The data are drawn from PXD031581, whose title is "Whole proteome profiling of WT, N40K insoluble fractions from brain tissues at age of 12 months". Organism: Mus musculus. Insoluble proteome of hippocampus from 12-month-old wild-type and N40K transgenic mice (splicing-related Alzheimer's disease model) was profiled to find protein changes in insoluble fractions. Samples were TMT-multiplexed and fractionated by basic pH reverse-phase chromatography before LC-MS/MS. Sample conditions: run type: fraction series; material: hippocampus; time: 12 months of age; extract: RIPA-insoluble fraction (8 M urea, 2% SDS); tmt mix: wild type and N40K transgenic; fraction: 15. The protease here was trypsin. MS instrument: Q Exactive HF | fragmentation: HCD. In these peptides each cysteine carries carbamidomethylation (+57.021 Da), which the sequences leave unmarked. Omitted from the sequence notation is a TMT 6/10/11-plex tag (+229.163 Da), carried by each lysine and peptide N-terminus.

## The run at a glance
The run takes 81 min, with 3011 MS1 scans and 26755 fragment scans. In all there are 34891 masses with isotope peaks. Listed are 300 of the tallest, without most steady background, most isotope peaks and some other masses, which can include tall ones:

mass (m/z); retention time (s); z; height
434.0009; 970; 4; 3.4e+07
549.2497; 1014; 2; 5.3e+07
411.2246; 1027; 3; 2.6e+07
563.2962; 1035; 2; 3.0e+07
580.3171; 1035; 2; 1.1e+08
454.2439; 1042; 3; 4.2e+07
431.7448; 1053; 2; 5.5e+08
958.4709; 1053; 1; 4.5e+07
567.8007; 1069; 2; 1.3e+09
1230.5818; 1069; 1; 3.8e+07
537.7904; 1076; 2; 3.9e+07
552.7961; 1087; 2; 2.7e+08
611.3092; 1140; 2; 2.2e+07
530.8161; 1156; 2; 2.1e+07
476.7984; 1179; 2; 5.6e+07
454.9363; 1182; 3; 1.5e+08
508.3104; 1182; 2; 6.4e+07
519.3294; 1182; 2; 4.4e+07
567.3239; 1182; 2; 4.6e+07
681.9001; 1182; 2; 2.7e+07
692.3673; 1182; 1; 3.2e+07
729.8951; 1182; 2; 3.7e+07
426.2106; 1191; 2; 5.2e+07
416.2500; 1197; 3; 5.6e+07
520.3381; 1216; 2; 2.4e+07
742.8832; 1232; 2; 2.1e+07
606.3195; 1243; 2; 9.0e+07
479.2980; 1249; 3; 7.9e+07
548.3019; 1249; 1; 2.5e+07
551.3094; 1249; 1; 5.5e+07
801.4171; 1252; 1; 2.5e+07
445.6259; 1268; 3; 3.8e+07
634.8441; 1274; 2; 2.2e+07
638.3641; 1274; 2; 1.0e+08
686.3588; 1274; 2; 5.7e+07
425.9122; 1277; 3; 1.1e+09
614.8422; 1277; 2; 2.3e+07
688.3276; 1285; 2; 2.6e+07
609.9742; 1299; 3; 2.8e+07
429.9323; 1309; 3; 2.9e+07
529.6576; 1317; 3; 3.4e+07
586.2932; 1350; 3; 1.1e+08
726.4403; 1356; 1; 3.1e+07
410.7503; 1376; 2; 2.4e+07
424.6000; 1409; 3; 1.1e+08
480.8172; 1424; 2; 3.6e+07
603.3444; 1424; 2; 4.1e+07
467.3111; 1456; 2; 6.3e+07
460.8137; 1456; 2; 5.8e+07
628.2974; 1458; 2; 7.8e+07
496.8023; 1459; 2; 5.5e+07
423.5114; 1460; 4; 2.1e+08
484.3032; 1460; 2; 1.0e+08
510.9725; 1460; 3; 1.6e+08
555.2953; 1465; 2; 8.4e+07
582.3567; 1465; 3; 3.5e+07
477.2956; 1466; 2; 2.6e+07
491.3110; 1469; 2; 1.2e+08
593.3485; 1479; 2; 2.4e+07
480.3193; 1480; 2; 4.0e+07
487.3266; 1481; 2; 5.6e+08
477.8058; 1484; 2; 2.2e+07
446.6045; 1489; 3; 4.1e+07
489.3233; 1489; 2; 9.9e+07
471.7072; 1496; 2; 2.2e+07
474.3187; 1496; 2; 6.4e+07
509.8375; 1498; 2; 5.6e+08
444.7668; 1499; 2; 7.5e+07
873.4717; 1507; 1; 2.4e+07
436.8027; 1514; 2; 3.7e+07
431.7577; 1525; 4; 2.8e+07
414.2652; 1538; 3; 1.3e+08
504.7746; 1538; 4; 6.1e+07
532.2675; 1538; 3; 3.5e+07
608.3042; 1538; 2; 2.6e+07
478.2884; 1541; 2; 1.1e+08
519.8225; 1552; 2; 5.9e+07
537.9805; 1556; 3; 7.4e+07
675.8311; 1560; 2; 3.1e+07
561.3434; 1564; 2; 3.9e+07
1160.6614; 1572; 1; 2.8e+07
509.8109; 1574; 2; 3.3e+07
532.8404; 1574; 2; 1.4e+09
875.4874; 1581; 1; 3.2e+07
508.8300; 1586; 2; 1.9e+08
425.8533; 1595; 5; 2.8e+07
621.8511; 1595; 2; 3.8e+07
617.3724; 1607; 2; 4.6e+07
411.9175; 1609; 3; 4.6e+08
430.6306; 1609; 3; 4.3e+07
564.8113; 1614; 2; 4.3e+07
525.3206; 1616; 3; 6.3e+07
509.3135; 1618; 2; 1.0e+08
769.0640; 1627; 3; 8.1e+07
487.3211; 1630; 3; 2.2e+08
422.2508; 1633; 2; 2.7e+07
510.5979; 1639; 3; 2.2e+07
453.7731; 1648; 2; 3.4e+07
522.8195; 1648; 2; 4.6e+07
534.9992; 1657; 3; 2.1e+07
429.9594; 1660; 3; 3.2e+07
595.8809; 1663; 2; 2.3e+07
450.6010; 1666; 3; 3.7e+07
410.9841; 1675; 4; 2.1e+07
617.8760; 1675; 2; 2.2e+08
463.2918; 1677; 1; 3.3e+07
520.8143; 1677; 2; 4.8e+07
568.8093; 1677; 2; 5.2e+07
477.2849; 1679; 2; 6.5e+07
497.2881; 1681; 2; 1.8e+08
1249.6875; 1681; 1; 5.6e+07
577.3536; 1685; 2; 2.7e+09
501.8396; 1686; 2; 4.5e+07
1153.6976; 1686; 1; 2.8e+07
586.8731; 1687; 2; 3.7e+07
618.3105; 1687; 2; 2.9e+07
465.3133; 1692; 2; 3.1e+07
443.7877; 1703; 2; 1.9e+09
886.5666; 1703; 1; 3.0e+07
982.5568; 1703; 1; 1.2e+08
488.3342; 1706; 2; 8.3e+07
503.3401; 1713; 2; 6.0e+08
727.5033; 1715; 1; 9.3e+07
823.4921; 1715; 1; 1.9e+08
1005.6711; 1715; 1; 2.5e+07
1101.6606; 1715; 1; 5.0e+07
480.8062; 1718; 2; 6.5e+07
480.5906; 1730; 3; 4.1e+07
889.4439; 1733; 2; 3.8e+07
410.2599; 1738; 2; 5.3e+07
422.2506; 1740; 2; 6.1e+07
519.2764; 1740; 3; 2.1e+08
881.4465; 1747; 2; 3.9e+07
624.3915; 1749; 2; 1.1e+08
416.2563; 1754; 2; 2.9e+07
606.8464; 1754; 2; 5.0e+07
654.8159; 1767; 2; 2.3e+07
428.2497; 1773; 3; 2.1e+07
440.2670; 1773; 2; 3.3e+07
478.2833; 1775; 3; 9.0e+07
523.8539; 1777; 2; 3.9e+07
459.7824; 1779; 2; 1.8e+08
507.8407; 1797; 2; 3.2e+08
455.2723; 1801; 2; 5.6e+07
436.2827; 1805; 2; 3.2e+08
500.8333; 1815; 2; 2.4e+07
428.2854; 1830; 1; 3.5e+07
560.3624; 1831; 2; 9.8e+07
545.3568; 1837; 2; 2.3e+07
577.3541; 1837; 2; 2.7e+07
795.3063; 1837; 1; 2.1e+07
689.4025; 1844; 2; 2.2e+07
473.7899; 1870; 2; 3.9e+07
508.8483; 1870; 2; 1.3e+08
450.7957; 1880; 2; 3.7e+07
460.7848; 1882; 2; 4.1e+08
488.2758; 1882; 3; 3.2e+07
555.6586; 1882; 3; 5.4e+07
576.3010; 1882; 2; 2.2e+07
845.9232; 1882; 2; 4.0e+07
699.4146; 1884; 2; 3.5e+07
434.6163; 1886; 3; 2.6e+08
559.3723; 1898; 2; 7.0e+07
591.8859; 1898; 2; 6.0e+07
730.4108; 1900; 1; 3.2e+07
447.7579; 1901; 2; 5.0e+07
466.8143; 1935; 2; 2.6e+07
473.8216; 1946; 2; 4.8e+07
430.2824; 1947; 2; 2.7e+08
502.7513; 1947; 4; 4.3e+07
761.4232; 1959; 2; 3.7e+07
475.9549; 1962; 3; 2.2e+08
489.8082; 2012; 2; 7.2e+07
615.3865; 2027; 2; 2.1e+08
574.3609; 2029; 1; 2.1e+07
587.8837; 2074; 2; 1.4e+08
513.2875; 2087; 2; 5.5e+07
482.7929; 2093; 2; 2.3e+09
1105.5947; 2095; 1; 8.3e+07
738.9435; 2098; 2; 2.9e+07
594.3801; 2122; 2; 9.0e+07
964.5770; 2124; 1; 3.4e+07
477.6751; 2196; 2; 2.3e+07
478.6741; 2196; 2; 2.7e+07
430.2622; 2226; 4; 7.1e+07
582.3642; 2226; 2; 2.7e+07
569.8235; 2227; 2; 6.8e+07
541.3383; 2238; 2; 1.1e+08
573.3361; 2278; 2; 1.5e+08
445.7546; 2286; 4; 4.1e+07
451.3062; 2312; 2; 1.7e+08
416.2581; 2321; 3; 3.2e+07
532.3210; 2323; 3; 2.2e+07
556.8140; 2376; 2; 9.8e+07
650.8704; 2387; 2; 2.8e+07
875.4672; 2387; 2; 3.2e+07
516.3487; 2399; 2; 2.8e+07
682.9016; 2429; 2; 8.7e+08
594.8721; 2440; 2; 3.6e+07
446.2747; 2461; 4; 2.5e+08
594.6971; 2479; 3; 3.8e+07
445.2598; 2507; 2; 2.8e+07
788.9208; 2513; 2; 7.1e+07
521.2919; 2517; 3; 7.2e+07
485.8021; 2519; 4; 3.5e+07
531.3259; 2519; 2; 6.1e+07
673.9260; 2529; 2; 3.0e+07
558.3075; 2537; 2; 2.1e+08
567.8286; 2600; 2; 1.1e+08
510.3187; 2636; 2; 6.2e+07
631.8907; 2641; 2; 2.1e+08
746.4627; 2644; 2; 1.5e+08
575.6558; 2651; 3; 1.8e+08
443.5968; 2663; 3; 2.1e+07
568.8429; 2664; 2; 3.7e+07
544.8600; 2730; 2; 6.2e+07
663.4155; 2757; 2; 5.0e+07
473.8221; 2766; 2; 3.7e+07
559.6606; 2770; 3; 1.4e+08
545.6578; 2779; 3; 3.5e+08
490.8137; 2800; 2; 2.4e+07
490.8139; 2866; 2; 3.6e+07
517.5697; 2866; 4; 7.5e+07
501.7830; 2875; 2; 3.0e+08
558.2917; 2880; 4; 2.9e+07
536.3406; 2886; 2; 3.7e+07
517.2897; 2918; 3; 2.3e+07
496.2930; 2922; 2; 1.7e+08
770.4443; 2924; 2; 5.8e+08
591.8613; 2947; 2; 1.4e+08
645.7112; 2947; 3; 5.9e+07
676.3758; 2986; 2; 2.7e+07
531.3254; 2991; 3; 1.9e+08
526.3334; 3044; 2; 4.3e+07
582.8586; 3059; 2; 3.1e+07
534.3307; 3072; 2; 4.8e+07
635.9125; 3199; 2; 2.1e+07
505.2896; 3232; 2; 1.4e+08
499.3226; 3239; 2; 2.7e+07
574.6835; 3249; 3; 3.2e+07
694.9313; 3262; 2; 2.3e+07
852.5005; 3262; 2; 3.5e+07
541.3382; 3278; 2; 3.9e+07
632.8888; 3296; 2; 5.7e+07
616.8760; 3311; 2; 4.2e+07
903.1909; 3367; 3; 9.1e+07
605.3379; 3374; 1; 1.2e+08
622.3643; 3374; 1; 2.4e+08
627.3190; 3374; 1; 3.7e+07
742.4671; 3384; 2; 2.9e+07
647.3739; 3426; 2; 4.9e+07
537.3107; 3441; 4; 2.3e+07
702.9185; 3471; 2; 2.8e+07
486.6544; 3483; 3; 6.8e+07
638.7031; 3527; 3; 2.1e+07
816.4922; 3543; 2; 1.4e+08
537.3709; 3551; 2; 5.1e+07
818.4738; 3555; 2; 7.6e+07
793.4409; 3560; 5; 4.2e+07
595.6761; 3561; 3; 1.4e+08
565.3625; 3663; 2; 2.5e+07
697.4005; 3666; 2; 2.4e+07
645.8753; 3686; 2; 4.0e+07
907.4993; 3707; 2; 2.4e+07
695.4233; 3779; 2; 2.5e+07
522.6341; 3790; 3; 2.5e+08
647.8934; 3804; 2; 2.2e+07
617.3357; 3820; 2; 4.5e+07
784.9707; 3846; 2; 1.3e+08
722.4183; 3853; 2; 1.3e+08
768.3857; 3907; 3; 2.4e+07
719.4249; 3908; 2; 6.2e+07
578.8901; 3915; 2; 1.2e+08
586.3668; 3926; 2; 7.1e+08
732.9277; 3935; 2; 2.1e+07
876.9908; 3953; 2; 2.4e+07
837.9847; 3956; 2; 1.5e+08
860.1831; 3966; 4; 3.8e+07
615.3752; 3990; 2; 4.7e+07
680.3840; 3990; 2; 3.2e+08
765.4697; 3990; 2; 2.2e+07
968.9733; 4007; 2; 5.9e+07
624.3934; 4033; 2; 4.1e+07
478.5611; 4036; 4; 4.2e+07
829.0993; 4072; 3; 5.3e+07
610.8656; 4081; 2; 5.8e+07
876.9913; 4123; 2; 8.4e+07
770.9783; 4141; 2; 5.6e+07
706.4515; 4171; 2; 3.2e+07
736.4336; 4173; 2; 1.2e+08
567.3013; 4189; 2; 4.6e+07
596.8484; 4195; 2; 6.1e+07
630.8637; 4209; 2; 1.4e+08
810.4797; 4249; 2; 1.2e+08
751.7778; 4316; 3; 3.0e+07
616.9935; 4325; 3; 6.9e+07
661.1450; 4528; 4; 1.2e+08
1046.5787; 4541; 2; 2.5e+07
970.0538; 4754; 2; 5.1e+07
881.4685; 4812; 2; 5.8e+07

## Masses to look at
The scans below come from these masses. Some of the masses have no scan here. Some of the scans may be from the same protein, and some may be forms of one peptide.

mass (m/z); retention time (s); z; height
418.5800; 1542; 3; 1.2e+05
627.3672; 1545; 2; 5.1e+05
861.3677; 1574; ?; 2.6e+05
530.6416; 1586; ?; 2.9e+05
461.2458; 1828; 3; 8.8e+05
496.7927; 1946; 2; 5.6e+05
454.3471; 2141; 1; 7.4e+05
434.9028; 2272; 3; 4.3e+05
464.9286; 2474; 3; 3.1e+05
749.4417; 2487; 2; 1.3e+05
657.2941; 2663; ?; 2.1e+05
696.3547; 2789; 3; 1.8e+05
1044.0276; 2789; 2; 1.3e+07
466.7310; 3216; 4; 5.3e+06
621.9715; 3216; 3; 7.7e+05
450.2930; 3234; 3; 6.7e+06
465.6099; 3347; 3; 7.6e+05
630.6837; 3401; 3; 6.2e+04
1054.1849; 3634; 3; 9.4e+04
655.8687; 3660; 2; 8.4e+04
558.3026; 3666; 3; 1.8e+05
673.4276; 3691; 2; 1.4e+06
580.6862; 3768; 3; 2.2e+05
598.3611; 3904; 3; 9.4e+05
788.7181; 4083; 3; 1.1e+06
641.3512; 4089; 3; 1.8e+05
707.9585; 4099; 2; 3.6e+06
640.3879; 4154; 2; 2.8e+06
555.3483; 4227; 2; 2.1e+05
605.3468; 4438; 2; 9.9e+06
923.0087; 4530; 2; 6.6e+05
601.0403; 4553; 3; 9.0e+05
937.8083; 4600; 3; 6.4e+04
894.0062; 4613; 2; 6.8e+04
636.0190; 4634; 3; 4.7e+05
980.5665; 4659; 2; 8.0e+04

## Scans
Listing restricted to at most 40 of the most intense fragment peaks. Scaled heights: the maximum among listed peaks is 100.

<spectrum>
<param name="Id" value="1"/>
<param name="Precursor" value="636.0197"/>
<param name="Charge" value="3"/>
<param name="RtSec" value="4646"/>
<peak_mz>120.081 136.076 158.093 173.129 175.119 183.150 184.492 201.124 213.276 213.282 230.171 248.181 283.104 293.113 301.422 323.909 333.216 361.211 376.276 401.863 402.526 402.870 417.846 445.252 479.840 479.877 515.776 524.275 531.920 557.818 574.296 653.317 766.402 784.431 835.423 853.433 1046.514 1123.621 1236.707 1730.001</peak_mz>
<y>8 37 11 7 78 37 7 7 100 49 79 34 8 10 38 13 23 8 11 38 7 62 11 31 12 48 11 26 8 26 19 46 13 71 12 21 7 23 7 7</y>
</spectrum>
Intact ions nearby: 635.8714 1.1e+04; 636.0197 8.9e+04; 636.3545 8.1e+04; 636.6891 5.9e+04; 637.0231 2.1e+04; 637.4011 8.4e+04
Interpreted peaks:
175.119 y1
445.252 y4
574.296 y5
784.431 y7
361.211 b1
524.275 b2
653.317 b3
766.402 b4
853.433 b5
158.093 y1-NH3
1123.621 y10-NH3
1236.707 y11-NH3
835.423 b5-H2O
333.216 a1
136.076 imm(Y)
230.171 tag ion
Peptide: MYELSLRPIEGNVR, probability 99%
Source protein: Rho GTPase-activating protein 35 (Arhgap35, Q91YM2)

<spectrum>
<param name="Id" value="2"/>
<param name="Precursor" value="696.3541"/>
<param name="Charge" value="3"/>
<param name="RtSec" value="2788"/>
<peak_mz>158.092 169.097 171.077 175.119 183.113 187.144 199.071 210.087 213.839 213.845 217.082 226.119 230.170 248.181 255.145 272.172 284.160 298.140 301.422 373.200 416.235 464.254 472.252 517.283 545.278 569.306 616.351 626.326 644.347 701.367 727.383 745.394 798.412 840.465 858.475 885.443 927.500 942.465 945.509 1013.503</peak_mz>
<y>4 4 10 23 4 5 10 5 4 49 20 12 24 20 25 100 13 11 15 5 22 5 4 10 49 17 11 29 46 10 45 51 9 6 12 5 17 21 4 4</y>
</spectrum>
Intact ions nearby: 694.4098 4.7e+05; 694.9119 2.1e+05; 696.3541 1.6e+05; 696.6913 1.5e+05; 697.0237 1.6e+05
Interpreted peaks:
175.119 y1
272.172 y2
472.252 y4
569.306 y5
626.326 y6
798.412 y8
885.443 y9
942.465 y10
1013.503 y11
416.235 b2
545.278 b3
644.347 b4
745.394 b5
858.475 b6
945.509 b7
158.092 y1-NH3
255.145 y2-NH3
727.383 b5-H2O
840.465 b6-H2O
927.500 b7-H2O
517.283 a3
616.351 a4
169.097 int. PA
199.071 int. SE-H2O
217.082 int. SE
226.119 int. AGP
298.140 int. PAE
230.170 tag ion
Peptide: ADEVTLSEAGSTAGPAEPR, probability 99%
Source protein: Paralemmin-1 (Palm, Q9Z0P4)

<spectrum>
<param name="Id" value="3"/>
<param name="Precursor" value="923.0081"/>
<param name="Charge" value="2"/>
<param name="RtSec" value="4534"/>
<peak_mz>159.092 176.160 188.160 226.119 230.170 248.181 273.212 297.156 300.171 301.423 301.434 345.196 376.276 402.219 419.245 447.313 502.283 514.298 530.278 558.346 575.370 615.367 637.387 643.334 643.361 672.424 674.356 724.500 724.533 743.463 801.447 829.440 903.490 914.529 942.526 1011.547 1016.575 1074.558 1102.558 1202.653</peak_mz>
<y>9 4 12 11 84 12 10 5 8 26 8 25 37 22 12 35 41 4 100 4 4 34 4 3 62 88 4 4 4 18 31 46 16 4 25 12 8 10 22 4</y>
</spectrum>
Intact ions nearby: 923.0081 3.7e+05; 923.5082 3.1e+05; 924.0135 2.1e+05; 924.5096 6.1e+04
Interpreted peaks:
376.276 y1
447.313 y2
575.370 y3
672.424 y4
743.463 y5
903.490 y6
1016.575 y7
1202.653 y8
345.196 b1
402.219 b2
530.278 b3
643.361 b4
829.440 b5
942.526 b6
1102.558 b7
558.346 y3-NH3
502.283 a3
615.367 a4
801.447 a5
914.529 a6
1074.558 a7
226.119 int. PQ
297.156 int. APQ
300.171 int. LW
159.092 imm(W)
230.170 tag ion
Peptide: DGQLWLCAPQAK, probability 99%
Source protein: Ubiquitin carboxyl-terminal hydrolase 9X (Usp9x, P70398)

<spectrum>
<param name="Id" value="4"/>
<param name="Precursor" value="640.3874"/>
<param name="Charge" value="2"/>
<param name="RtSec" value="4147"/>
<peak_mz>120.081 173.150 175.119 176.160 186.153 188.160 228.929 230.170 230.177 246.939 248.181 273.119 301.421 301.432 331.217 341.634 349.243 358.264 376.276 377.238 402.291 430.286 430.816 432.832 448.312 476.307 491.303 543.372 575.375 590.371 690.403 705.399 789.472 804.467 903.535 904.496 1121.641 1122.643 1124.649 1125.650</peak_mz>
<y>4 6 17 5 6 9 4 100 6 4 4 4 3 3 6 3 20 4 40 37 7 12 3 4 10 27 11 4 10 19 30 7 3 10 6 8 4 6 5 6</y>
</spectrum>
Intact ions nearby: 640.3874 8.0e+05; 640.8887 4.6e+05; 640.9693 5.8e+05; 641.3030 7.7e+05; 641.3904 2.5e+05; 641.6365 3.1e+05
Interpreted peaks:
376.276 y1
491.303 y2
590.371 y3
705.399 y4
804.467 y5
903.535 y6
377.238 b1
476.307 b2
575.375 b3
690.403 b4
789.472 b5
904.496 b6
358.264 y1-H2O
349.243 a1
448.312 a2
120.081 imm(F)
230.170 tag ion
Peptide: FVVDVDK, probability 99%
Source protein: 26S proteasome regulatory subunit 8 (Psmc5, P62196)

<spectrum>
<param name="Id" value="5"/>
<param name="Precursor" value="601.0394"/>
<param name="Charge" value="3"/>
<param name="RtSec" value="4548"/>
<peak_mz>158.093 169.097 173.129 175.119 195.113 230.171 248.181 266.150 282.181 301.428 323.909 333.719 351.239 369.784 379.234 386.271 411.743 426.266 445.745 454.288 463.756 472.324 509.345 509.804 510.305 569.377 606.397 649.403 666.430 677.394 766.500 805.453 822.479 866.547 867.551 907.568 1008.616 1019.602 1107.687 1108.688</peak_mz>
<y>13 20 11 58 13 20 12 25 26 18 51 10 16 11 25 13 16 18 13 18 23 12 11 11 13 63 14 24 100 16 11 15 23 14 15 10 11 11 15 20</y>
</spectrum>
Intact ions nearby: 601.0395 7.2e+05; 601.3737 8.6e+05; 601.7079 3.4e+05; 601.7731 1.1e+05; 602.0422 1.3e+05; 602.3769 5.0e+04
Interpreted peaks:
175.119 y1
472.324 y4
569.377 y5
666.430 y6
333.719 y6(2+)
866.547 y8
1107.687 y11
386.271 b1
822.479 b7
411.743 b7(2+)
158.093 y1-NH3
649.403 y6-NH3
426.266 b2-NH3
677.394 b5-NH3
805.453 b7-NH3
509.804 b9-H2O(2+)
169.097 int. PA
195.113 int. PP
266.150 int. PPA
282.181 int. PAL
379.234 int. PPAL
230.171 tag ion
510.305 b9-H2O(2+) 13C
867.551 y8 13C
1108.688 y11 13C
Peptide: RGPPGAGLTVPPALLR, probability 99%
Source protein: SH3 and multiple ankyrin repeat domains protein 1 (Shank1, D3YZU1)

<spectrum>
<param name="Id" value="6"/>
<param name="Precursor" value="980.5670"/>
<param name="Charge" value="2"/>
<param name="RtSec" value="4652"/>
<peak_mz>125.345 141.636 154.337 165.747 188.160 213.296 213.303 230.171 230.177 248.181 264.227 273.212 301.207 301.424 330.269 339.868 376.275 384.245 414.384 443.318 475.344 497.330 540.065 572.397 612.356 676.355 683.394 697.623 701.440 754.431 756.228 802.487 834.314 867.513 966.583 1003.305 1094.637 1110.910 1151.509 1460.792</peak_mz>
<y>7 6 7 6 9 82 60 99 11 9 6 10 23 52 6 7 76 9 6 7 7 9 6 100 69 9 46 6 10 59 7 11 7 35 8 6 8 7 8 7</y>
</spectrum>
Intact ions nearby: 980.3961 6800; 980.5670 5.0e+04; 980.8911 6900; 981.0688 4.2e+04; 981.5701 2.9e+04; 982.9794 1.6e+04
Interpreted peaks:
376.275 y1
475.344 y2
572.397 y3
701.440 y4
802.487 y5
301.207 b1
676.355 b4
384.245 b2-CH4SO
497.330 b3-CH4SO
612.356 b4-CH4SO
683.394 b5-CH4SO
754.431 b6-CH4SO
867.513 b7-CH4SO
966.583 b8-CH4SO
1094.637 b9-CH4SO
273.212 a1
230.171 tag ion
Peptide: AM[+15.9949]LDAALVQTEPVK, probability 99%
Source protein: Pleckstrin homology domain containing, family A member 5 (Plekha5, E9Q6H8)

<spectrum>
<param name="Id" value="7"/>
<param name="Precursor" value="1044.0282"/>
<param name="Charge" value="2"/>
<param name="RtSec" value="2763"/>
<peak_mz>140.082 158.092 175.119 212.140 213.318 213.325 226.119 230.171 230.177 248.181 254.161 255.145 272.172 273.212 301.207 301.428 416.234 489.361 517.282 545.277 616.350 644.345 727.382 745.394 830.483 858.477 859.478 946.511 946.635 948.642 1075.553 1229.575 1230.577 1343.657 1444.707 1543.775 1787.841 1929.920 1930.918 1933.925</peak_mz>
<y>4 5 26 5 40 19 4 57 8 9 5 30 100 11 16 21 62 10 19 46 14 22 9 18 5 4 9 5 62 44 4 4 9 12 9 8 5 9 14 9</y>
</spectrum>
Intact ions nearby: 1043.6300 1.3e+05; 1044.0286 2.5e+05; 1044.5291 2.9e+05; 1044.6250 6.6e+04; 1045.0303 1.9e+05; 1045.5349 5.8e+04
The same neutral mass as scan 2, in a different charge state and at about the same time. Recurring here: scan 2's b2, b3, b4, b5, b6, y1 and y2.
Interpreted peaks:
175.119 y1
272.172 y2
1229.575 y13
301.207 b1
416.234 b2
545.277 b3
644.345 b4
745.394 b5
858.477 b6
158.092 y1-NH3
254.161 y2-H2O
255.145 y2-NH3
727.382 b5-H2O
273.212 a1
517.282 a3
616.350 a4
830.483 a6
226.119 int. AGP
230.171 tag ion
Peptide: ADEVTLSEAGSTAGPAEPR, probability 90%
Source protein: Paralemmin-1 (Palm, Q9Z0P4)

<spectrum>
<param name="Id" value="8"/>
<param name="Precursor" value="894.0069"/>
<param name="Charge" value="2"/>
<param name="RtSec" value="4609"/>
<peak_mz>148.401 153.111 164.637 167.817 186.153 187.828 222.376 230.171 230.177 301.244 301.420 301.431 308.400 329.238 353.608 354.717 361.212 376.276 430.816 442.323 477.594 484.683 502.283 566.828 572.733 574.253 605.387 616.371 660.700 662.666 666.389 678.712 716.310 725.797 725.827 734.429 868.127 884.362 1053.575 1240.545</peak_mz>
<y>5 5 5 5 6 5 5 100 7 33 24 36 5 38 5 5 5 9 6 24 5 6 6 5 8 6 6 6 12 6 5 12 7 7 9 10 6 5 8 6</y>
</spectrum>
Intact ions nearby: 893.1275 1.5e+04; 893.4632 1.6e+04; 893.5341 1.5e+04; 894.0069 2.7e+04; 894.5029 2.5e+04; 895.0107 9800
Interpreted peaks:
376.276 y1
1053.575 y7
329.238 b1
442.323 b2
605.387 b3
734.429 b4
301.244 a1
230.171 tag ion
Peptide: VIYEGLTNYEK, probability 65%
Source protein: Transformation/transcription domain-associated protein (Trrap, Q80YV3), if the peptide is right

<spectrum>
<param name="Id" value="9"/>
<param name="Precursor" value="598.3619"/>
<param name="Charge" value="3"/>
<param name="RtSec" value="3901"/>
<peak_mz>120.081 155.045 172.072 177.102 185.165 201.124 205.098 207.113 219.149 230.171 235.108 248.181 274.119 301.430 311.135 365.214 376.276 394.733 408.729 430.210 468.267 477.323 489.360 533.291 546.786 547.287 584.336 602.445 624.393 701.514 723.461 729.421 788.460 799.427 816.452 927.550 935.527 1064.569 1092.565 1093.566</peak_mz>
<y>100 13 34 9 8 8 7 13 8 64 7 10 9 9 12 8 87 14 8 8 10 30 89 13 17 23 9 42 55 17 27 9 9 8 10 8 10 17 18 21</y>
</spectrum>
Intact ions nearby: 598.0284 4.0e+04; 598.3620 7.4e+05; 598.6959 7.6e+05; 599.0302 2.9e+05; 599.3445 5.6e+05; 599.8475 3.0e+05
Interpreted peaks:
376.276 y1
489.360 y2
602.445 y3
701.514 y4
729.421 b5
365.214 b5(2+)
816.452 b6
408.729 b6(2+)
1092.565 b8
546.786 b8(2+)
584.336 b4-NH3
799.427 b6-NH3
788.460 a6
1064.569 a8
207.113 int. SF-CO
235.108 int. SF
120.081 imm(F)
230.171 tag ion
547.287 b8(2+) 13C
1093.566 b8 13C
Peptide: RASGQSFEVILK, probability 99%
Source protein: Stathmin-3 (Stmn3, O70166)

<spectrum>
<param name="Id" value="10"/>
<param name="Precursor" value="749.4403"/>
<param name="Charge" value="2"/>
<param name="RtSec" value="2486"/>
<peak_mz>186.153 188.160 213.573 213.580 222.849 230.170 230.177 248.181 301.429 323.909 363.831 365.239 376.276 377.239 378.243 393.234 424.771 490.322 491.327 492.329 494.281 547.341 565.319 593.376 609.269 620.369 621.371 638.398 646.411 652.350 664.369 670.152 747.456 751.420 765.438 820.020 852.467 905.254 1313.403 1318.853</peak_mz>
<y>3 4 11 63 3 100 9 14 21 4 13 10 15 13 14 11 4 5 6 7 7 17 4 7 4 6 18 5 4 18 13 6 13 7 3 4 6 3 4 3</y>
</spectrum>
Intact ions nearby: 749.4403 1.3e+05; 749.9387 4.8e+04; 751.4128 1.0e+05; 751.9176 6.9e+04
Interpreted peaks:
376.276 y1
490.322 y2
547.341 y3
646.411 y4
747.456 y5
393.234 b1
494.281 b2
565.319 b3
652.350 b4
751.420 b5
852.467 b6
365.239 a1
230.170 tag ion
Peptide: YTASVTVGNK, probability 99%
Source protein: Rho-related GTP-binding protein RhoF (Rhof, Q8BYP3)

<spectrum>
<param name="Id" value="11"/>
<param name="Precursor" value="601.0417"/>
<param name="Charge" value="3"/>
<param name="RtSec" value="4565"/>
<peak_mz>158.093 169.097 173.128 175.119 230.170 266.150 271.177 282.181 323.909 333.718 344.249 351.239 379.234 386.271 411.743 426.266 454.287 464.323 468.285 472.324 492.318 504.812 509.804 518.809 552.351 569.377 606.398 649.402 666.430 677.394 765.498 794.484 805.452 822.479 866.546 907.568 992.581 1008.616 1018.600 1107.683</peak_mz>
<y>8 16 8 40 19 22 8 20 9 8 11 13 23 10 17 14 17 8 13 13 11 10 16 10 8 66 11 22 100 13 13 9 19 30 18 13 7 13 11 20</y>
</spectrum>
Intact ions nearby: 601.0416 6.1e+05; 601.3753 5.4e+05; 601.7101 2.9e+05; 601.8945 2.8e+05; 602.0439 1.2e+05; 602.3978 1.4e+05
Same precursor as scan 5 and at about the same time. Recurring here: scan 5's b7(2+), y1, y4, y5, y6, y6(2+), y8 and y11.
Interpreted peaks:
175.119 y1
472.324 y4
569.377 y5
666.430 y6
333.718 y6(2+)
765.498 y7
866.546 y8
1107.683 y11
386.271 b1
822.479 b7
411.743 b7(2+)
468.285 b8(2+)
518.809 b9(2+)
158.093 y1-NH3
271.177 y2-NH3
552.351 y5-NH3
649.402 y6-NH3
426.266 b2-NH3
677.394 b5-NH3
805.452 b7-NH3
1018.600 b9-H2O
509.804 b9-H2O(2+)
794.484 a7
169.097 int. PA
266.150 int. PPA
282.181 int. PAL
379.234 int. PPAL
492.318 int. PPALL
230.170 tag ion
Peptide: RGPPGAGLTVPPALLR, probability 99%
Source protein: SH3 and multiple ankyrin repeat domains protein 1 (Shank1, D3YZU1)

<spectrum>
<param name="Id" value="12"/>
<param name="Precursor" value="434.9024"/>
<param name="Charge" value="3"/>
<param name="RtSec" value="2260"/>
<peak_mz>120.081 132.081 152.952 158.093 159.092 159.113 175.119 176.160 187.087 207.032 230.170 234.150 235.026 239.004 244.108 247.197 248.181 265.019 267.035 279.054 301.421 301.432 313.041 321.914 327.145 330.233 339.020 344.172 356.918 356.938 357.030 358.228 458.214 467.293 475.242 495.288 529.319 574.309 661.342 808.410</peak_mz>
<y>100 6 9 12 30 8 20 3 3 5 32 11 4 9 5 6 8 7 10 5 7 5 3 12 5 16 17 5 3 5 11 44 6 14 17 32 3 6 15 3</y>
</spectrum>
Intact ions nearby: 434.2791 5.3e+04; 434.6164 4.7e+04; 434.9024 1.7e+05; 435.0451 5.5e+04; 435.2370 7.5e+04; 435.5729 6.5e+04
Interpreted peaks:
175.119 y1
475.242 y4
574.309 y5
661.342 y6
808.410 y7
358.228 b1
495.288 b2
158.093 y1-NH3
344.172 y2-NH3
458.214 y4-NH3
330.233 a1
467.293 a2
244.108 int. GW
120.081 imm(F)
159.092 imm(W)
230.170 tag ion
Peptide: QHFSVGGWR, probability 99%
Source protein: (E3-independent) E2 ubiquitin-conjugating enzyme UBE2O (Ube2o, Q6ZPJ3)

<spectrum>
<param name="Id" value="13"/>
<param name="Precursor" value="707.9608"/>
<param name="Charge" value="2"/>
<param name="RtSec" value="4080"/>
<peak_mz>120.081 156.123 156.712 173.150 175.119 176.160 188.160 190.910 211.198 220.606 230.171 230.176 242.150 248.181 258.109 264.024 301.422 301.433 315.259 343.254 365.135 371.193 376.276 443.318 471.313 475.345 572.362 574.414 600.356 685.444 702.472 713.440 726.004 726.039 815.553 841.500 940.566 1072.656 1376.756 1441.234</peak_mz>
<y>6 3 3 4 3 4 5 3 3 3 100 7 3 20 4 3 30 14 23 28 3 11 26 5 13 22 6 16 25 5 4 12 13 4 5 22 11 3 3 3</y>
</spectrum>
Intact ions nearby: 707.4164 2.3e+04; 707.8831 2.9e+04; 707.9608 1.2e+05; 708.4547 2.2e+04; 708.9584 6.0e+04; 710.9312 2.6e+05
Interpreted peaks:
376.276 y1
475.345 y2
574.414 y3
702.472 y4
815.553 y5
1072.656 y7
343.254 b1
471.313 b2
600.356 b3
713.440 b4
841.500 b5
940.566 b6
685.444 y4-NH3
315.259 a1
443.318 a2
572.362 a3
242.150 int. IQ
258.109 int. QE
371.193 int. QEI
230.171 tag ion
Peptide: IQEIQVVK, probability 90%
Source protein: Large ribosomal subunit protein bL19m (Mrpl19, Q9D338)

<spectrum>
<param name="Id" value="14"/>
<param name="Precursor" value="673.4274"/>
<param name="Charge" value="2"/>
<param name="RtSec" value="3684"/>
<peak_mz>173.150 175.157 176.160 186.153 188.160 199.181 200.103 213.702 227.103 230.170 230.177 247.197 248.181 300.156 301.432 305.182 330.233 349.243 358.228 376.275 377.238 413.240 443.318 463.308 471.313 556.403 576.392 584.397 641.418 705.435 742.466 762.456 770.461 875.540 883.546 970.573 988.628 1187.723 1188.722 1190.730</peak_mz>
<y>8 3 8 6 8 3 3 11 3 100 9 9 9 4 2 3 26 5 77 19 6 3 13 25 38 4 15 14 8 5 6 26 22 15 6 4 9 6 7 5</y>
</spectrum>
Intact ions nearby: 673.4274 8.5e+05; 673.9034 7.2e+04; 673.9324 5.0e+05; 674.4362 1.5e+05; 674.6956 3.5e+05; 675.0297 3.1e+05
Interpreted peaks:
376.275 y1
463.308 y2
576.392 y3
705.435 y4
762.456 y5
875.540 y6
988.628 y7
358.228 b1
471.313 b2
584.397 b3
641.418 b4
770.461 b5
883.546 b6
970.573 b7
330.233 a1
443.318 a2
556.403 a3
742.466 a5
300.156 int. IGE
413.240 int. IIGE
230.170 tag ion
Peptide: QIIGEISK, probability 99%
Source protein: Pre-mRNA-splicing factor ISY1 homolog (Isy1, Q69ZQ2)

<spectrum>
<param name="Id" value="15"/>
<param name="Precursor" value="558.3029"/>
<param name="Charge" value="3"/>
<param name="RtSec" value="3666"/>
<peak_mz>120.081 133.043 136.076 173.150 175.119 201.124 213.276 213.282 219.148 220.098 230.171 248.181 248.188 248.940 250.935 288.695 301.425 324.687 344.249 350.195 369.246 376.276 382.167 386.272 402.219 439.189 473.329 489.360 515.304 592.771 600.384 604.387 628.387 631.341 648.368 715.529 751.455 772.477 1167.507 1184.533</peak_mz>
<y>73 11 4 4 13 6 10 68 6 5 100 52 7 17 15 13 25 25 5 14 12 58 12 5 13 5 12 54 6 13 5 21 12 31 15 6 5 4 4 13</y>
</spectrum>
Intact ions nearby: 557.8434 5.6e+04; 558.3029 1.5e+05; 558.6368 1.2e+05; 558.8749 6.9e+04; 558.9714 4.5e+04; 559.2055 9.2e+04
Interpreted peaks:
376.276 y1
489.360 y2
604.387 y3
751.455 y4
386.272 b1
648.368 b3
324.687 b3(2+)
1184.533 b7
592.771 b7(2+)
631.341 b3-NH3
1167.507 b7-NH3
120.081 imm(F)
133.043 imm(C(cam))
230.171 tag ion
Peptide: RFDCNFDLK, probability 99%
Source protein: E3 ubiquitin-protein ligase RNF167 (Rnf167, Q91XF4)

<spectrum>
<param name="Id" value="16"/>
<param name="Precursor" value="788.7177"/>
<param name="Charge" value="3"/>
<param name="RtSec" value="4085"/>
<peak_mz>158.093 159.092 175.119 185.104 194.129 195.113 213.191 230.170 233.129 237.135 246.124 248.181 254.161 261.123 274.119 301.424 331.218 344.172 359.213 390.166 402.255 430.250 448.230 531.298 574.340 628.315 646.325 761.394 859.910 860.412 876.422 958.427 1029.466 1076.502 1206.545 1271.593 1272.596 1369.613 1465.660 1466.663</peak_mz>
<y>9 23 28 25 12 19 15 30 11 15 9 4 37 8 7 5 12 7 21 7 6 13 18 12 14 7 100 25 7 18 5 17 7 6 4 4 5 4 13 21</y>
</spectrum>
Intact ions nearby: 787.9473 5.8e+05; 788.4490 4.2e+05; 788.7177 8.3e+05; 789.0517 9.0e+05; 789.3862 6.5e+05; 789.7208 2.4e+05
Interpreted peaks:
175.119 y1
448.230 y3
761.394 y6
876.422 y7
1076.502 y9
1465.660 y12
859.910 y14(2+)
359.213 b1
430.250 b2
531.298 b3
646.325 b4
158.093 y1-NH3
344.172 y2-NH3
628.315 b4-H2O
331.218 a1
402.255 a2
233.129 int. PY-CO
246.124 int. SW-CO
254.161 int. PR
261.123 int. PY
274.119 int. SW
390.166 int. PYE
159.092 imm(W)
230.170 tag ion
1466.663 y12 13C
Peptide: EATDPRPYEAEN[+0.9840]AIESWR, probability 99%
Source protein: F-actin-capping protein subunit alpha-2 (Capza2, P47754)

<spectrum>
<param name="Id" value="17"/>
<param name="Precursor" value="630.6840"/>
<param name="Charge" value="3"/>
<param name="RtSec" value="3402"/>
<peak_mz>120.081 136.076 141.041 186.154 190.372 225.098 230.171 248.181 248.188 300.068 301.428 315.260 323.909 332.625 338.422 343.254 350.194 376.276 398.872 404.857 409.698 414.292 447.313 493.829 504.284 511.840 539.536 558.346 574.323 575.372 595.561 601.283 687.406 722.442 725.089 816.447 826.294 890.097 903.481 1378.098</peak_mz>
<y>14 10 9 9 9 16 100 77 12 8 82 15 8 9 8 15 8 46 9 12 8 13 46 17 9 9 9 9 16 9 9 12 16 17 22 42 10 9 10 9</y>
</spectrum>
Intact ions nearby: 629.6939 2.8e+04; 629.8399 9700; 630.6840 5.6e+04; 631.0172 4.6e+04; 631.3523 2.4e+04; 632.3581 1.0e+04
Interpreted peaks:
376.276 y1
447.313 y2
575.372 y3
722.442 y4
343.254 b1
414.292 b2
574.323 b3
687.406 b4
816.447 b5
903.481 b6
558.346 y3-NH3
315.260 a1
120.081 imm(F)
230.171 tag ion
Peptide: IACIESHQFQAK, probability 99%
Source protein: F-actin-capping protein subunit alpha-2 (Capza2, P47754)

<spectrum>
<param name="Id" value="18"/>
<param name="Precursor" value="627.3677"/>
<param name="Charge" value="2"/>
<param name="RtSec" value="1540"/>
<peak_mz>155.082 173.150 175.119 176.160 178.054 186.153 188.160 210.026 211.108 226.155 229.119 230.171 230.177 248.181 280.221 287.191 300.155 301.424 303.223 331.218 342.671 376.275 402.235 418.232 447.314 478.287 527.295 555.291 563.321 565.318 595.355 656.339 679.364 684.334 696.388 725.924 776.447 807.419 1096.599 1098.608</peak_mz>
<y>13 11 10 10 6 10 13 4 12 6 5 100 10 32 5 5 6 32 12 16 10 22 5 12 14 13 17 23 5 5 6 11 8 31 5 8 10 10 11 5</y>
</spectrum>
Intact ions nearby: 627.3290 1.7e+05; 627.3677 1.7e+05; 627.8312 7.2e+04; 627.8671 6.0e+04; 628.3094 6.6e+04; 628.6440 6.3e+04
Interpreted peaks:
376.275 y1
447.314 y2
776.447 y5
331.218 b1
478.287 b2
565.318 b3
679.364 b4
807.419 b5
303.223 a1
230.171 tag ion
Peptide: TFSNQAK, probability 99%
Source protein: Nuclear pore complex protein Nup214 (Nup214, Q80U93)

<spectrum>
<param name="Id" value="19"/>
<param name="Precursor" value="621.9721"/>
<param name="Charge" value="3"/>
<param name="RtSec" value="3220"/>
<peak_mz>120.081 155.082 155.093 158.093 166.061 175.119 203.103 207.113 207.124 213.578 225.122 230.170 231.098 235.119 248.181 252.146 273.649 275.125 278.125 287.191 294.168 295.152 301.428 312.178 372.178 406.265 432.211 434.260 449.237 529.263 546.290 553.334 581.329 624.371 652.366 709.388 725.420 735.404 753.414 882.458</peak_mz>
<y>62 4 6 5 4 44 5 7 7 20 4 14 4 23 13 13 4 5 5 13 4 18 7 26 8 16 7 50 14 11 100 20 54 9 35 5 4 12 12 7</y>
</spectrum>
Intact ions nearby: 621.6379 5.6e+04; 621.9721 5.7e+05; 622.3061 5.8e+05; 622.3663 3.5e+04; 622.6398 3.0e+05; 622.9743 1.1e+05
Interpreted peaks:
175.119 y1
312.178 y2
449.237 y3
225.122 y3(2+)
546.290 y4
273.649 y4(2+)
287.191 b1
434.260 b2
581.329 b3
652.366 b4
753.414 b5
882.458 b6
158.093 y1-NH3
294.168 y2-H2O
295.152 y2-NH3
432.211 y3-NH3
529.263 y4-NH3
735.404 b5-H2O
406.265 a2
553.334 a3
624.371 a4
725.420 a5
203.103 int. TE-CO
207.124 int. PH-CO
231.098 int. TE
235.119 int. PH
275.125 int. HH
372.178 int. PHH
120.081 imm(F)
230.170 tag ion
Peptide: GFFATESSFDPHHR, probability 99%
Source protein: SH3 and multiple ankyrin repeat domains protein 1 (Shank1, D3YZU1)

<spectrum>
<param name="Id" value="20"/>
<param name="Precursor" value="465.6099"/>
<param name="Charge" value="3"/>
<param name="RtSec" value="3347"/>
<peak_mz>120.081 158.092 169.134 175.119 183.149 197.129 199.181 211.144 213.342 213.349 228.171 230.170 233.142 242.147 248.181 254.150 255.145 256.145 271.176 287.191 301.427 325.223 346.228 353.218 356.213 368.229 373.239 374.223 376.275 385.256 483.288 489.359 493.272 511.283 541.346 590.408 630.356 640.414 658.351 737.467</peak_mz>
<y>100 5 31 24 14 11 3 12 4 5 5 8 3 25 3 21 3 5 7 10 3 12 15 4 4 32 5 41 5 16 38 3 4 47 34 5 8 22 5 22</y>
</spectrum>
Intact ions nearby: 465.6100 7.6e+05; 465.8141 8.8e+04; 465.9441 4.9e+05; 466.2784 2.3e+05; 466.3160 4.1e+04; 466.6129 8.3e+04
Interpreted peaks:
175.119 y1
385.256 y3
541.346 y5
271.176 y5(2+)
640.414 y6
737.467 y7
287.191 b1
374.223 b2
511.283 b3
256.145 b3(2+)
658.351 b4
158.092 y1-NH3
368.229 y3-NH3
356.213 b2-H2O
493.272 b3-H2O
346.228 a2
483.288 a3
630.356 a4
169.134 int. PV-CO
183.149 int. PL-CO
197.129 int. PV
211.144 int. PL
254.150 int. PVG
353.218 int. PVGV
120.081 imm(F)
230.170 tag ion
Peptide: GSHFPVGVPLR, probability 99%
Source protein: Pleckstrin homology domain containing, family A member 5 (Plekha5, E9Q6H8)

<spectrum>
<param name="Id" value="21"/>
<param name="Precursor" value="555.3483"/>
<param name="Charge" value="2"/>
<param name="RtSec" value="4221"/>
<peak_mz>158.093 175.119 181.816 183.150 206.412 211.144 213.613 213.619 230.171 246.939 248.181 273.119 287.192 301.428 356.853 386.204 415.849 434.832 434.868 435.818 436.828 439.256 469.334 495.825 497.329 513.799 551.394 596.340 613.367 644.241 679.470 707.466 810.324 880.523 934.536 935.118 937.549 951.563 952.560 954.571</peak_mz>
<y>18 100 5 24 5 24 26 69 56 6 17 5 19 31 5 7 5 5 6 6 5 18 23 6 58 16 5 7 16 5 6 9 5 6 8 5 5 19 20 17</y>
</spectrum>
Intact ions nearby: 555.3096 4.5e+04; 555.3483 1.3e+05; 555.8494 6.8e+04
Interpreted peaks:
175.119 y1
613.367 y5
287.192 b1
497.329 b3
707.466 b5
158.093 y1-NH3
273.119 y2-NH3
386.204 y3-NH3
596.340 y5-NH3
469.334 a3
679.470 a5
439.256 int. PLLD
230.171 tag ion
Peptide: GPLPLLDR, probability 95%
Source protein: Pleckstrin homology domain-containing family H member 3 (Plekhh3, Q8VCE9)

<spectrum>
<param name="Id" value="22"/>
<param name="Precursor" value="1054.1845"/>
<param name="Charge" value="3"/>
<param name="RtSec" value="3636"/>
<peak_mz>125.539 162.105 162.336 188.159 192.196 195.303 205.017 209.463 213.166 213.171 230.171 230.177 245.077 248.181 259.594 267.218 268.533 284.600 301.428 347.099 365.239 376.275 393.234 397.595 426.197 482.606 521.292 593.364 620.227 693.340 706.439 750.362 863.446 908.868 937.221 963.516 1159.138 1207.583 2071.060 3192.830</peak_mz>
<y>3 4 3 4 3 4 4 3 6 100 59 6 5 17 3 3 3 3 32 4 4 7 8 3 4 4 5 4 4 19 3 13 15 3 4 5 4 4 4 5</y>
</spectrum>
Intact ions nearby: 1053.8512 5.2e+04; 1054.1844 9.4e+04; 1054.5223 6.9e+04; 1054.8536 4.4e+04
Interpreted peaks:
376.275 y1
393.234 b1
521.292 b2
693.340 b4
750.362 b5
863.446 b6
365.239 a1
230.171 tag ion
Peptide: YQGDGIVEDDEETMENNEEKK isolated at M+1, probability 85%
Source protein: Bcl-2-associated transcription factor 1 (Bclaf1, Q8K019)

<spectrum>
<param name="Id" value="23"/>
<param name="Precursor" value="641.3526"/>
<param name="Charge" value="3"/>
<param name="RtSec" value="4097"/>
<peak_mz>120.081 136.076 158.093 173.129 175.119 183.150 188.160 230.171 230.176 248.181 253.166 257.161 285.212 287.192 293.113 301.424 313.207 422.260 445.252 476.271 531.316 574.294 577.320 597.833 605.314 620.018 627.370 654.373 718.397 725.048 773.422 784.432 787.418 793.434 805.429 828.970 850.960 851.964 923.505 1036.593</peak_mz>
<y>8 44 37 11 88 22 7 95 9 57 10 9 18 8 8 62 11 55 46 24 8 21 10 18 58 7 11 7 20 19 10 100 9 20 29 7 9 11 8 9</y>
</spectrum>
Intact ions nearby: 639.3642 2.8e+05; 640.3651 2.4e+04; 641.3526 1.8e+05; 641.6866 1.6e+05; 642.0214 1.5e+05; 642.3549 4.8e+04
Compared with scan 1, this peptide measures about 16.00 Da heavier. Recurring here: that scan's y1, y4, y5 and y7.
Interpreted peaks:
175.119 y1
445.252 y4
574.294 y5
784.432 y7
627.370 y11(2+)
773.422 y13(2+)
158.093 y1-NH3
257.161 y2-NH3
923.505 y8-NH3
1036.593 y9-NH3
476.271 b2-CH4SO
605.314 b3-CH4SO
718.397 b4-CH4SO
805.429 b5-CH4SO
620.018 precursor-CH4SO(3+)
136.076 imm(Y)
230.171 tag ion
Peptide: M[+15.9949]YELSLRPIEGNVR, probability 90%
Source protein: Rho GTPase-activating protein 35 (Arhgap35, Q91YM2)

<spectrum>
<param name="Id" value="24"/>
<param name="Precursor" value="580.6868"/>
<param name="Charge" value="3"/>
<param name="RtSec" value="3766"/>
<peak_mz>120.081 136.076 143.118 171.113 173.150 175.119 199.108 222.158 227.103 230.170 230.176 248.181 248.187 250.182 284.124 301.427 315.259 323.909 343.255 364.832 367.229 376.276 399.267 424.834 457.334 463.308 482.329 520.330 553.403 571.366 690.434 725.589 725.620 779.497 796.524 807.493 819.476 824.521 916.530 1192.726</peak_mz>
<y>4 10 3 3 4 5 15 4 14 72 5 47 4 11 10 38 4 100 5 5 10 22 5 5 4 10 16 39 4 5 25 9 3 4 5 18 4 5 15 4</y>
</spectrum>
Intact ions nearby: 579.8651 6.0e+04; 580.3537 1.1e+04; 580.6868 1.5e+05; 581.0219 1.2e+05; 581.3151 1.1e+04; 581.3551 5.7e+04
Interpreted peaks:
376.276 y1
463.308 y2
520.330 y3
690.434 y5
819.476 y6
916.530 y7
343.255 b1
250.182 b2(2+)
824.521 b5
482.329 b2-NH3
807.493 b5-NH3
315.259 a1
796.524 a5
284.124 int. PEG
230.170 tag ion
Peptide: LRVPEPEGLGSK, probability 99%
Source protein: Isoform PLEC-1A of Plectin (Plec, Q9QXS1-3)

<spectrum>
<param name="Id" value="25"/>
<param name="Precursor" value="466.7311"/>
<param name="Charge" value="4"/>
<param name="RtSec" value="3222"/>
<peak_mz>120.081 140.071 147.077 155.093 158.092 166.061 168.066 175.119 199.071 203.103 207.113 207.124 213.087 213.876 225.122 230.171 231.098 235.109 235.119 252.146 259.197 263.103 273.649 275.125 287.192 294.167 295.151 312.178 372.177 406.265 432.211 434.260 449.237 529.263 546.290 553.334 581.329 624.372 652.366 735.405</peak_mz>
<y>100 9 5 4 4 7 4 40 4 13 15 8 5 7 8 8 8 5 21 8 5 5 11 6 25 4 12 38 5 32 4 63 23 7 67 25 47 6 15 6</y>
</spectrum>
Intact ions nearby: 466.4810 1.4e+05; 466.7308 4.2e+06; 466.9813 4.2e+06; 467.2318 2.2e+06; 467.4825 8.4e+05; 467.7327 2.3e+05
The same neutral mass as scan 19, at another charge and at about the same time. Recurring here: scan 19's b3, b4, y1, y2, y3, y3(2+), y4 and y4(2+).
Interpreted peaks:
175.119 y1
312.178 y2
449.237 y3
225.122 y3(2+)
546.290 y4
273.649 y4(2+)
287.192 b1
434.260 b2
581.329 b3
652.366 b4
158.092 y1-NH3
294.167 y2-H2O
295.151 y2-NH3
432.211 y3-NH3
529.263 y4-NH3
735.405 b5-H2O
259.197 a1
406.265 a2
553.334 a3
624.372 a4
203.103 int. TE-CO
207.113 int. SF-CO
207.124 int. PH-CO
213.087 int. DP
231.098 int. TE
235.109 int. SF
235.119 int. PH
263.103 int. FD
275.125 int. HH
372.177 int. PHH
120.081 imm(F)
230.171 tag ion
Peptide: GFFATESSFDPHHR, probability 99%
Source protein: SH3 and multiple ankyrin repeat domains protein 1 (Shank1, D3YZU1)

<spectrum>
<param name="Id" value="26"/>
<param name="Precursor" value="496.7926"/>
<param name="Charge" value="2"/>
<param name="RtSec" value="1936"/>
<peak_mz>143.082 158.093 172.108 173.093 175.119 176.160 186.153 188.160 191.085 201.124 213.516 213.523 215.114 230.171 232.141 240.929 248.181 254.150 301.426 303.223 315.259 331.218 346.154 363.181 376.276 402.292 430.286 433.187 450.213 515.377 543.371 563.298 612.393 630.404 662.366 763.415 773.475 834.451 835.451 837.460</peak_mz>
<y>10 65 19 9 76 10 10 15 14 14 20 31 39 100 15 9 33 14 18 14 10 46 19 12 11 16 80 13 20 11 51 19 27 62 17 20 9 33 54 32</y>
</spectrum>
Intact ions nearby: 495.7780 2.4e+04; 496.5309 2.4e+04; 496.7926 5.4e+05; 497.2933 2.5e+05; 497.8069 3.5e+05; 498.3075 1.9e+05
Interpreted peaks:
175.119 y1
232.141 y2
363.181 y3
450.213 y4
563.298 y5
662.366 y6
331.218 b1
430.286 b2
543.371 b3
630.404 b4
158.093 y1-NH3
215.114 y2-NH3
346.154 y3-NH3
433.187 y4-NH3
612.393 b4-H2O
303.223 a1
402.292 a2
515.377 a3
201.124 int. IS
230.171 tag ion
Peptide: TVISMGR, probability 99%
Source protein: Dedicator of cytokinesis protein 1 (Dock1, Q8BUR4)

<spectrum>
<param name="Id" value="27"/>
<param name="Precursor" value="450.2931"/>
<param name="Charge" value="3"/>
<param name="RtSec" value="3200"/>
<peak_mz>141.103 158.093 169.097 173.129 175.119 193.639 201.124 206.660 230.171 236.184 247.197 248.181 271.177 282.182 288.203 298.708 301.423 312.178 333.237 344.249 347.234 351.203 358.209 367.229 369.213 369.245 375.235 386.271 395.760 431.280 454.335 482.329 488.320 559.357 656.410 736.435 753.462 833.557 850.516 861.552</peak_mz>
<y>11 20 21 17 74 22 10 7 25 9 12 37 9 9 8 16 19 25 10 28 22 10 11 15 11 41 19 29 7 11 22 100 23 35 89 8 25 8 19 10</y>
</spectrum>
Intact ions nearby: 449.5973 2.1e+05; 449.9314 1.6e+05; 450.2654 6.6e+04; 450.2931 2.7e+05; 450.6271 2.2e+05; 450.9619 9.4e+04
Interpreted peaks:
175.119 y1
288.203 y2
375.235 y3
488.320 y4
559.357 y5
656.410 y6
753.462 y7
850.516 y8
386.271 b1
193.639 b1(2+)
298.708 b3(2+)
347.234 b4(2+)
395.760 b5(2+)
861.552 b6
431.280 b6(2+)
158.093 y1-NH3
271.177 y2-NH3
358.209 y3-NH3
736.435 y7-NH3
482.329 b2-NH3
833.557 a6
141.103 int. PA-CO
169.097 int. PA
173.129 int. IS-CO
201.124 int. IS
282.182 int. PAI
369.213 int. PAIS
230.171 tag ion
Peptide: RLPPPAISLR, probability 99%
Source protein: SH3 and multiple ankyrin repeat domains protein 1 (Shank1, D3YZU1)

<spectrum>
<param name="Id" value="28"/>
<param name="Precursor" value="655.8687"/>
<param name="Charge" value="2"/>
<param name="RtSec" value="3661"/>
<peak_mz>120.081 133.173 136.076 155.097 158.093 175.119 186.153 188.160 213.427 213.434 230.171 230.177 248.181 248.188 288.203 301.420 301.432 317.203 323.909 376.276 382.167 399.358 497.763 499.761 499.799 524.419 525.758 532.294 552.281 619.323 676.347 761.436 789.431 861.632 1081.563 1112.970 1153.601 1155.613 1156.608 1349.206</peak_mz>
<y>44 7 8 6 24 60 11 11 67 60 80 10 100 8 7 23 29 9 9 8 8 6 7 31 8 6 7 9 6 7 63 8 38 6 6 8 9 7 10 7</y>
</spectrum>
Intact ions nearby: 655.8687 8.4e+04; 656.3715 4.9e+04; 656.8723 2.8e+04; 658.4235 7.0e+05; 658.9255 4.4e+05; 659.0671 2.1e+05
Interpreted peaks:
175.119 y1
288.203 y2
317.203 b1
532.294 b4
619.323 b5
676.347 b6
789.431 b7
158.093 y1-NH3
761.436 y7-H2O
120.081 imm(F)
230.171 tag ion
Peptide: SSGASGIFSLR, probability 99%
Source protein: Dedicator of cytokinesis protein 6 (Dock6, Q8VDR9)

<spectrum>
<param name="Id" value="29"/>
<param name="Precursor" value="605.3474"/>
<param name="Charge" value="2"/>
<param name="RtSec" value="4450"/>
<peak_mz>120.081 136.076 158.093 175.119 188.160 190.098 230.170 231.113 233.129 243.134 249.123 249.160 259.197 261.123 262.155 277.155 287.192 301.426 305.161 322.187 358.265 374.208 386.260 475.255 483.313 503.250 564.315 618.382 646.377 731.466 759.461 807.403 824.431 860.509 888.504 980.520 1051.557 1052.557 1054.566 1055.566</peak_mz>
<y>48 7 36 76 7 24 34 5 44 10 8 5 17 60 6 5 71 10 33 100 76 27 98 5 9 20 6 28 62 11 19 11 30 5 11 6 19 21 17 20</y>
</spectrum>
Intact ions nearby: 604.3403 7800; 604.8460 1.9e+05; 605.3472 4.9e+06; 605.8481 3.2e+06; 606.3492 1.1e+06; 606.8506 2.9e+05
Interpreted peaks:
175.119 y1
322.187 y2
564.315 y4
824.431 y6
287.192 b1
386.260 b2
483.313 b3
646.377 b4
759.461 b5
888.504 b6
158.093 y1-NH3
305.161 y2-NH3
807.403 y6-NH3
259.197 a1
358.265 a2
618.382 a4
731.466 a5
860.509 a6
233.129 int. PY-CO
243.134 int. LE
249.160 int. YL-CO
261.123 int. PY
277.155 int. YL
374.208 int. PYL
503.250 int. PYLE
120.081 imm(F)
136.076 imm(Y)
230.170 tag ion
Peptide: GVPYLEFR, probability 99%
Source protein: SH3 and multiple ankyrin repeat domains protein 1 (Shank1, D3YZU1)

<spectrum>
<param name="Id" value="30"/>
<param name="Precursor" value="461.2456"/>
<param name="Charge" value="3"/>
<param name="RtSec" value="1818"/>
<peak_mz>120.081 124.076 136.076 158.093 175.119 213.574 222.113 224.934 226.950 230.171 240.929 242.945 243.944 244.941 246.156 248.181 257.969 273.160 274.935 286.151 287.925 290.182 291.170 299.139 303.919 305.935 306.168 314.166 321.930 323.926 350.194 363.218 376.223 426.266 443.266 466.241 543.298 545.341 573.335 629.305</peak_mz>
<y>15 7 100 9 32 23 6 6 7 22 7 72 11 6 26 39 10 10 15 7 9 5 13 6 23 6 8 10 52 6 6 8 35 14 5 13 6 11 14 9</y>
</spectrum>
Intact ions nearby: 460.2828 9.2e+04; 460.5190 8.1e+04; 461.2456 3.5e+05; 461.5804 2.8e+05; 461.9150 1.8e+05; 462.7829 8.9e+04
Interpreted peaks:
175.119 y1
466.241 y3
629.305 y4
158.093 y1-NH3
286.151 y2-NH3
426.266 b2-NH3
573.335 b3-NH3
120.081 imm(F)
136.076 imm(Y)
230.171 tag ion
Peptide: RGFYYYQR, probability 90%
Source protein: Dynamin-like GTPase OPA1, mitochondrial (Opa1, P58281)

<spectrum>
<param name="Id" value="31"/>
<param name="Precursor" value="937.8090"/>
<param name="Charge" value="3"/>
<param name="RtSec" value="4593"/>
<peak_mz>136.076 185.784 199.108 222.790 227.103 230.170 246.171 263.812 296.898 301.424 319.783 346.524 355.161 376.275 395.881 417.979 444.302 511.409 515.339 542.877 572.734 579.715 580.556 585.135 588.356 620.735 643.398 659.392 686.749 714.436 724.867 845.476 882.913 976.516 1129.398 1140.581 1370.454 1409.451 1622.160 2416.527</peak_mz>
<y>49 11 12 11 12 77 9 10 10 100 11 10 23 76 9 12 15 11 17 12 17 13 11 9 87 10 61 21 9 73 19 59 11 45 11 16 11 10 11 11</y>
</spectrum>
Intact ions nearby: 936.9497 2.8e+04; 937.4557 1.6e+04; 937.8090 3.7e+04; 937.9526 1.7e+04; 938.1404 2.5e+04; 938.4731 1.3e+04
Interpreted peaks:
376.275 y1
588.356 y3
659.392 y4
444.302 b2
515.339 b3
643.398 b4
714.436 b5
845.476 b6
976.516 b7
199.108 int. PE-CO
227.103 int. PE
355.161 int. PEQ
136.076 imm(Y)
230.170 tag ion
Peptide: TLAQAMMYTQHPEQYEAPDK isolated at M+1, probability 90%
Source protein: Transportin-2 (Tnpo2, Q99LG2)

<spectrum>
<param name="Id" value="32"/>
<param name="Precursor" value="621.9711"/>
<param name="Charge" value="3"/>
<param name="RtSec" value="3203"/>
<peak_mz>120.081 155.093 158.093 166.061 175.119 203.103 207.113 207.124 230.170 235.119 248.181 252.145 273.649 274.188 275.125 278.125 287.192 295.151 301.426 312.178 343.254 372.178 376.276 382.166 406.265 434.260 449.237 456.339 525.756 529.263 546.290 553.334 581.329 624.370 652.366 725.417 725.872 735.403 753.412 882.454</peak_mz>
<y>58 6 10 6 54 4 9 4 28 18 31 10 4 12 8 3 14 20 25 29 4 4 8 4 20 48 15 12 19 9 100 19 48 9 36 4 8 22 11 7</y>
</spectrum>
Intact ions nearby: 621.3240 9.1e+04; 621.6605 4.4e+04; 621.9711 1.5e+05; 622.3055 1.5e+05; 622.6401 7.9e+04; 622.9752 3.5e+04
Same precursor as scan 19 and at about the same time. The peaks in common include scan 19's b4, b5, b6, y1, y2, y3, y4 and y4(2+).
Interpreted peaks:
175.119 y1
312.178 y2
449.237 y3
546.290 y4
273.649 y4(2+)
287.192 b1
434.260 b2
581.329 b3
652.366 b4
753.412 b5
882.454 b6
158.093 y1-NH3
295.151 y2-NH3
529.263 y4-NH3
735.403 b5-H2O
406.265 a2
553.334 a3
624.370 a4
725.417 a5
207.124 int. PH-CO
235.119 int. PH
275.125 int. HH
372.178 int. PHH
120.081 imm(F)
230.170 tag ion
Peptide: GFFATESSFDPHHR, probability 99%
Source protein: SH3 and multiple ankyrin repeat domains protein 1 (Shank1, D3YZU1)

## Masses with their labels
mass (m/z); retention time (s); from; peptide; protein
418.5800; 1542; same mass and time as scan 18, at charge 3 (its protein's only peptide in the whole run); TFSNQAK; Nup214 (rests on one peptide)
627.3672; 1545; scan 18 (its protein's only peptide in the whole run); TFSNQAK; Nup214 (rests on one peptide)
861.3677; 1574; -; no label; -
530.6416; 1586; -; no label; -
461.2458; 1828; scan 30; RGFYYYQR; Opa1
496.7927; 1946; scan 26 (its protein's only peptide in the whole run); TVISMGR; Dock1 (rests on one peptide)
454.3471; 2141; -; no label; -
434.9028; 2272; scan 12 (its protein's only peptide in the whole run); QHFSVGGWR; Ube2o (rests on one peptide)
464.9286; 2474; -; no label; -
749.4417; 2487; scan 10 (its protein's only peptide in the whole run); YTASVTVGNK; Rhof (rests on one peptide)
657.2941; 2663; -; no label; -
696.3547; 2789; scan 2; ADEVTLSEAGSTAGPAEPR; Palm
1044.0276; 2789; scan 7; ADEVTLSEAGSTAGPAEPR; Palm
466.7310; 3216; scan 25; GFFATESSFDPHHR; Shank1
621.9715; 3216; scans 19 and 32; GFFATESSFDPHHR; Shank1
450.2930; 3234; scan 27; RLPPPAISLR; Shank1
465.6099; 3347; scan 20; GSHFPVGVPLR; Plekha5
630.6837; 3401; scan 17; IACIESHQFQAK; Capza2
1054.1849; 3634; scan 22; YQGDGIVEDDEETMENNEEKK isolated at M+1; Bclaf1
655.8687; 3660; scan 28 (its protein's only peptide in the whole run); SSGASGIFSLR; Dock6 (rests on one peptide)
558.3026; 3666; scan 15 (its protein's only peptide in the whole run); RFDCNFDLK; Rnf167 (rests on one peptide)
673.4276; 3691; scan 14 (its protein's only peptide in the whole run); QIIGEISK; Isy1 (rests on one peptide)
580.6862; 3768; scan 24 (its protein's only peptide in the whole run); LRVPEPEGLGSK; Plec (rests on one peptide)
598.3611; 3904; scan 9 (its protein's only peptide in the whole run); RASGQSFEVILK; Stmn3 (rests on one peptide)
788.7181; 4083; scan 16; EATDPRPYEAEN[+0.9840]AIESWR; Capza2
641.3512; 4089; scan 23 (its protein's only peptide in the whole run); M[+15.9949]YELSLRPIEGNVR; Arhgap35 (rests on one peptide)
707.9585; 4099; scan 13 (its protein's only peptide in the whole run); IQEIQVVK; Mrpl19 (rests on one peptide)
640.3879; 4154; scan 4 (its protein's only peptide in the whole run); FVVDVDK; Psmc5 (rests on one peptide)
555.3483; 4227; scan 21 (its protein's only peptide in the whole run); GPLPLLDR; Plekhh3 (rests on one peptide)
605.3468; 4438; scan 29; GVPYLEFR; Shank1
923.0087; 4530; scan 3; DGQLWLCAPQAK; Usp9x
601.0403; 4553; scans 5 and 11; RGPPGAGLTVPPALLR; Shank1
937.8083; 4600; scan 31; TLAQAMMYTQHPEQYEAPDK isolated at M+1; Tnpo2
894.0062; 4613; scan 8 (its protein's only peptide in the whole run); VIYEGLTNYEK (uncertain); Trrap, if the peptide is right (rests on one peptide)
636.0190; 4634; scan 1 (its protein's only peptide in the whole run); MYELSLRPIEGNVR; Arhgap35 (rests on one peptide)
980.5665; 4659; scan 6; AM[+15.9949]LDAALVQTEPVK; Plekha5

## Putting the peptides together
- Scans 5, 11, 19, 25, 27, 29 and 32: 4 peptides of SH3 and multiple ankyrin repeat domains protein 1 (Shank1, D3YZU1). These scans cover residues 148-155, 421-436, 776-785 and 862-875 of its 2167 residues.
- Scans 6 and 20: 2 peptides of Pleckstrin homology domain containing, family A member 5 (Plekha5, E9Q6H8). These scans cover residues 263-276 and 1007-1017 of its 1269 residues.
- Scans 16 and 17: 2 peptides of F-actin-capping protein subunit alpha-2 (Capza2, P47754). These scans cover residues 104-121 and 155-166 of its 286 residues.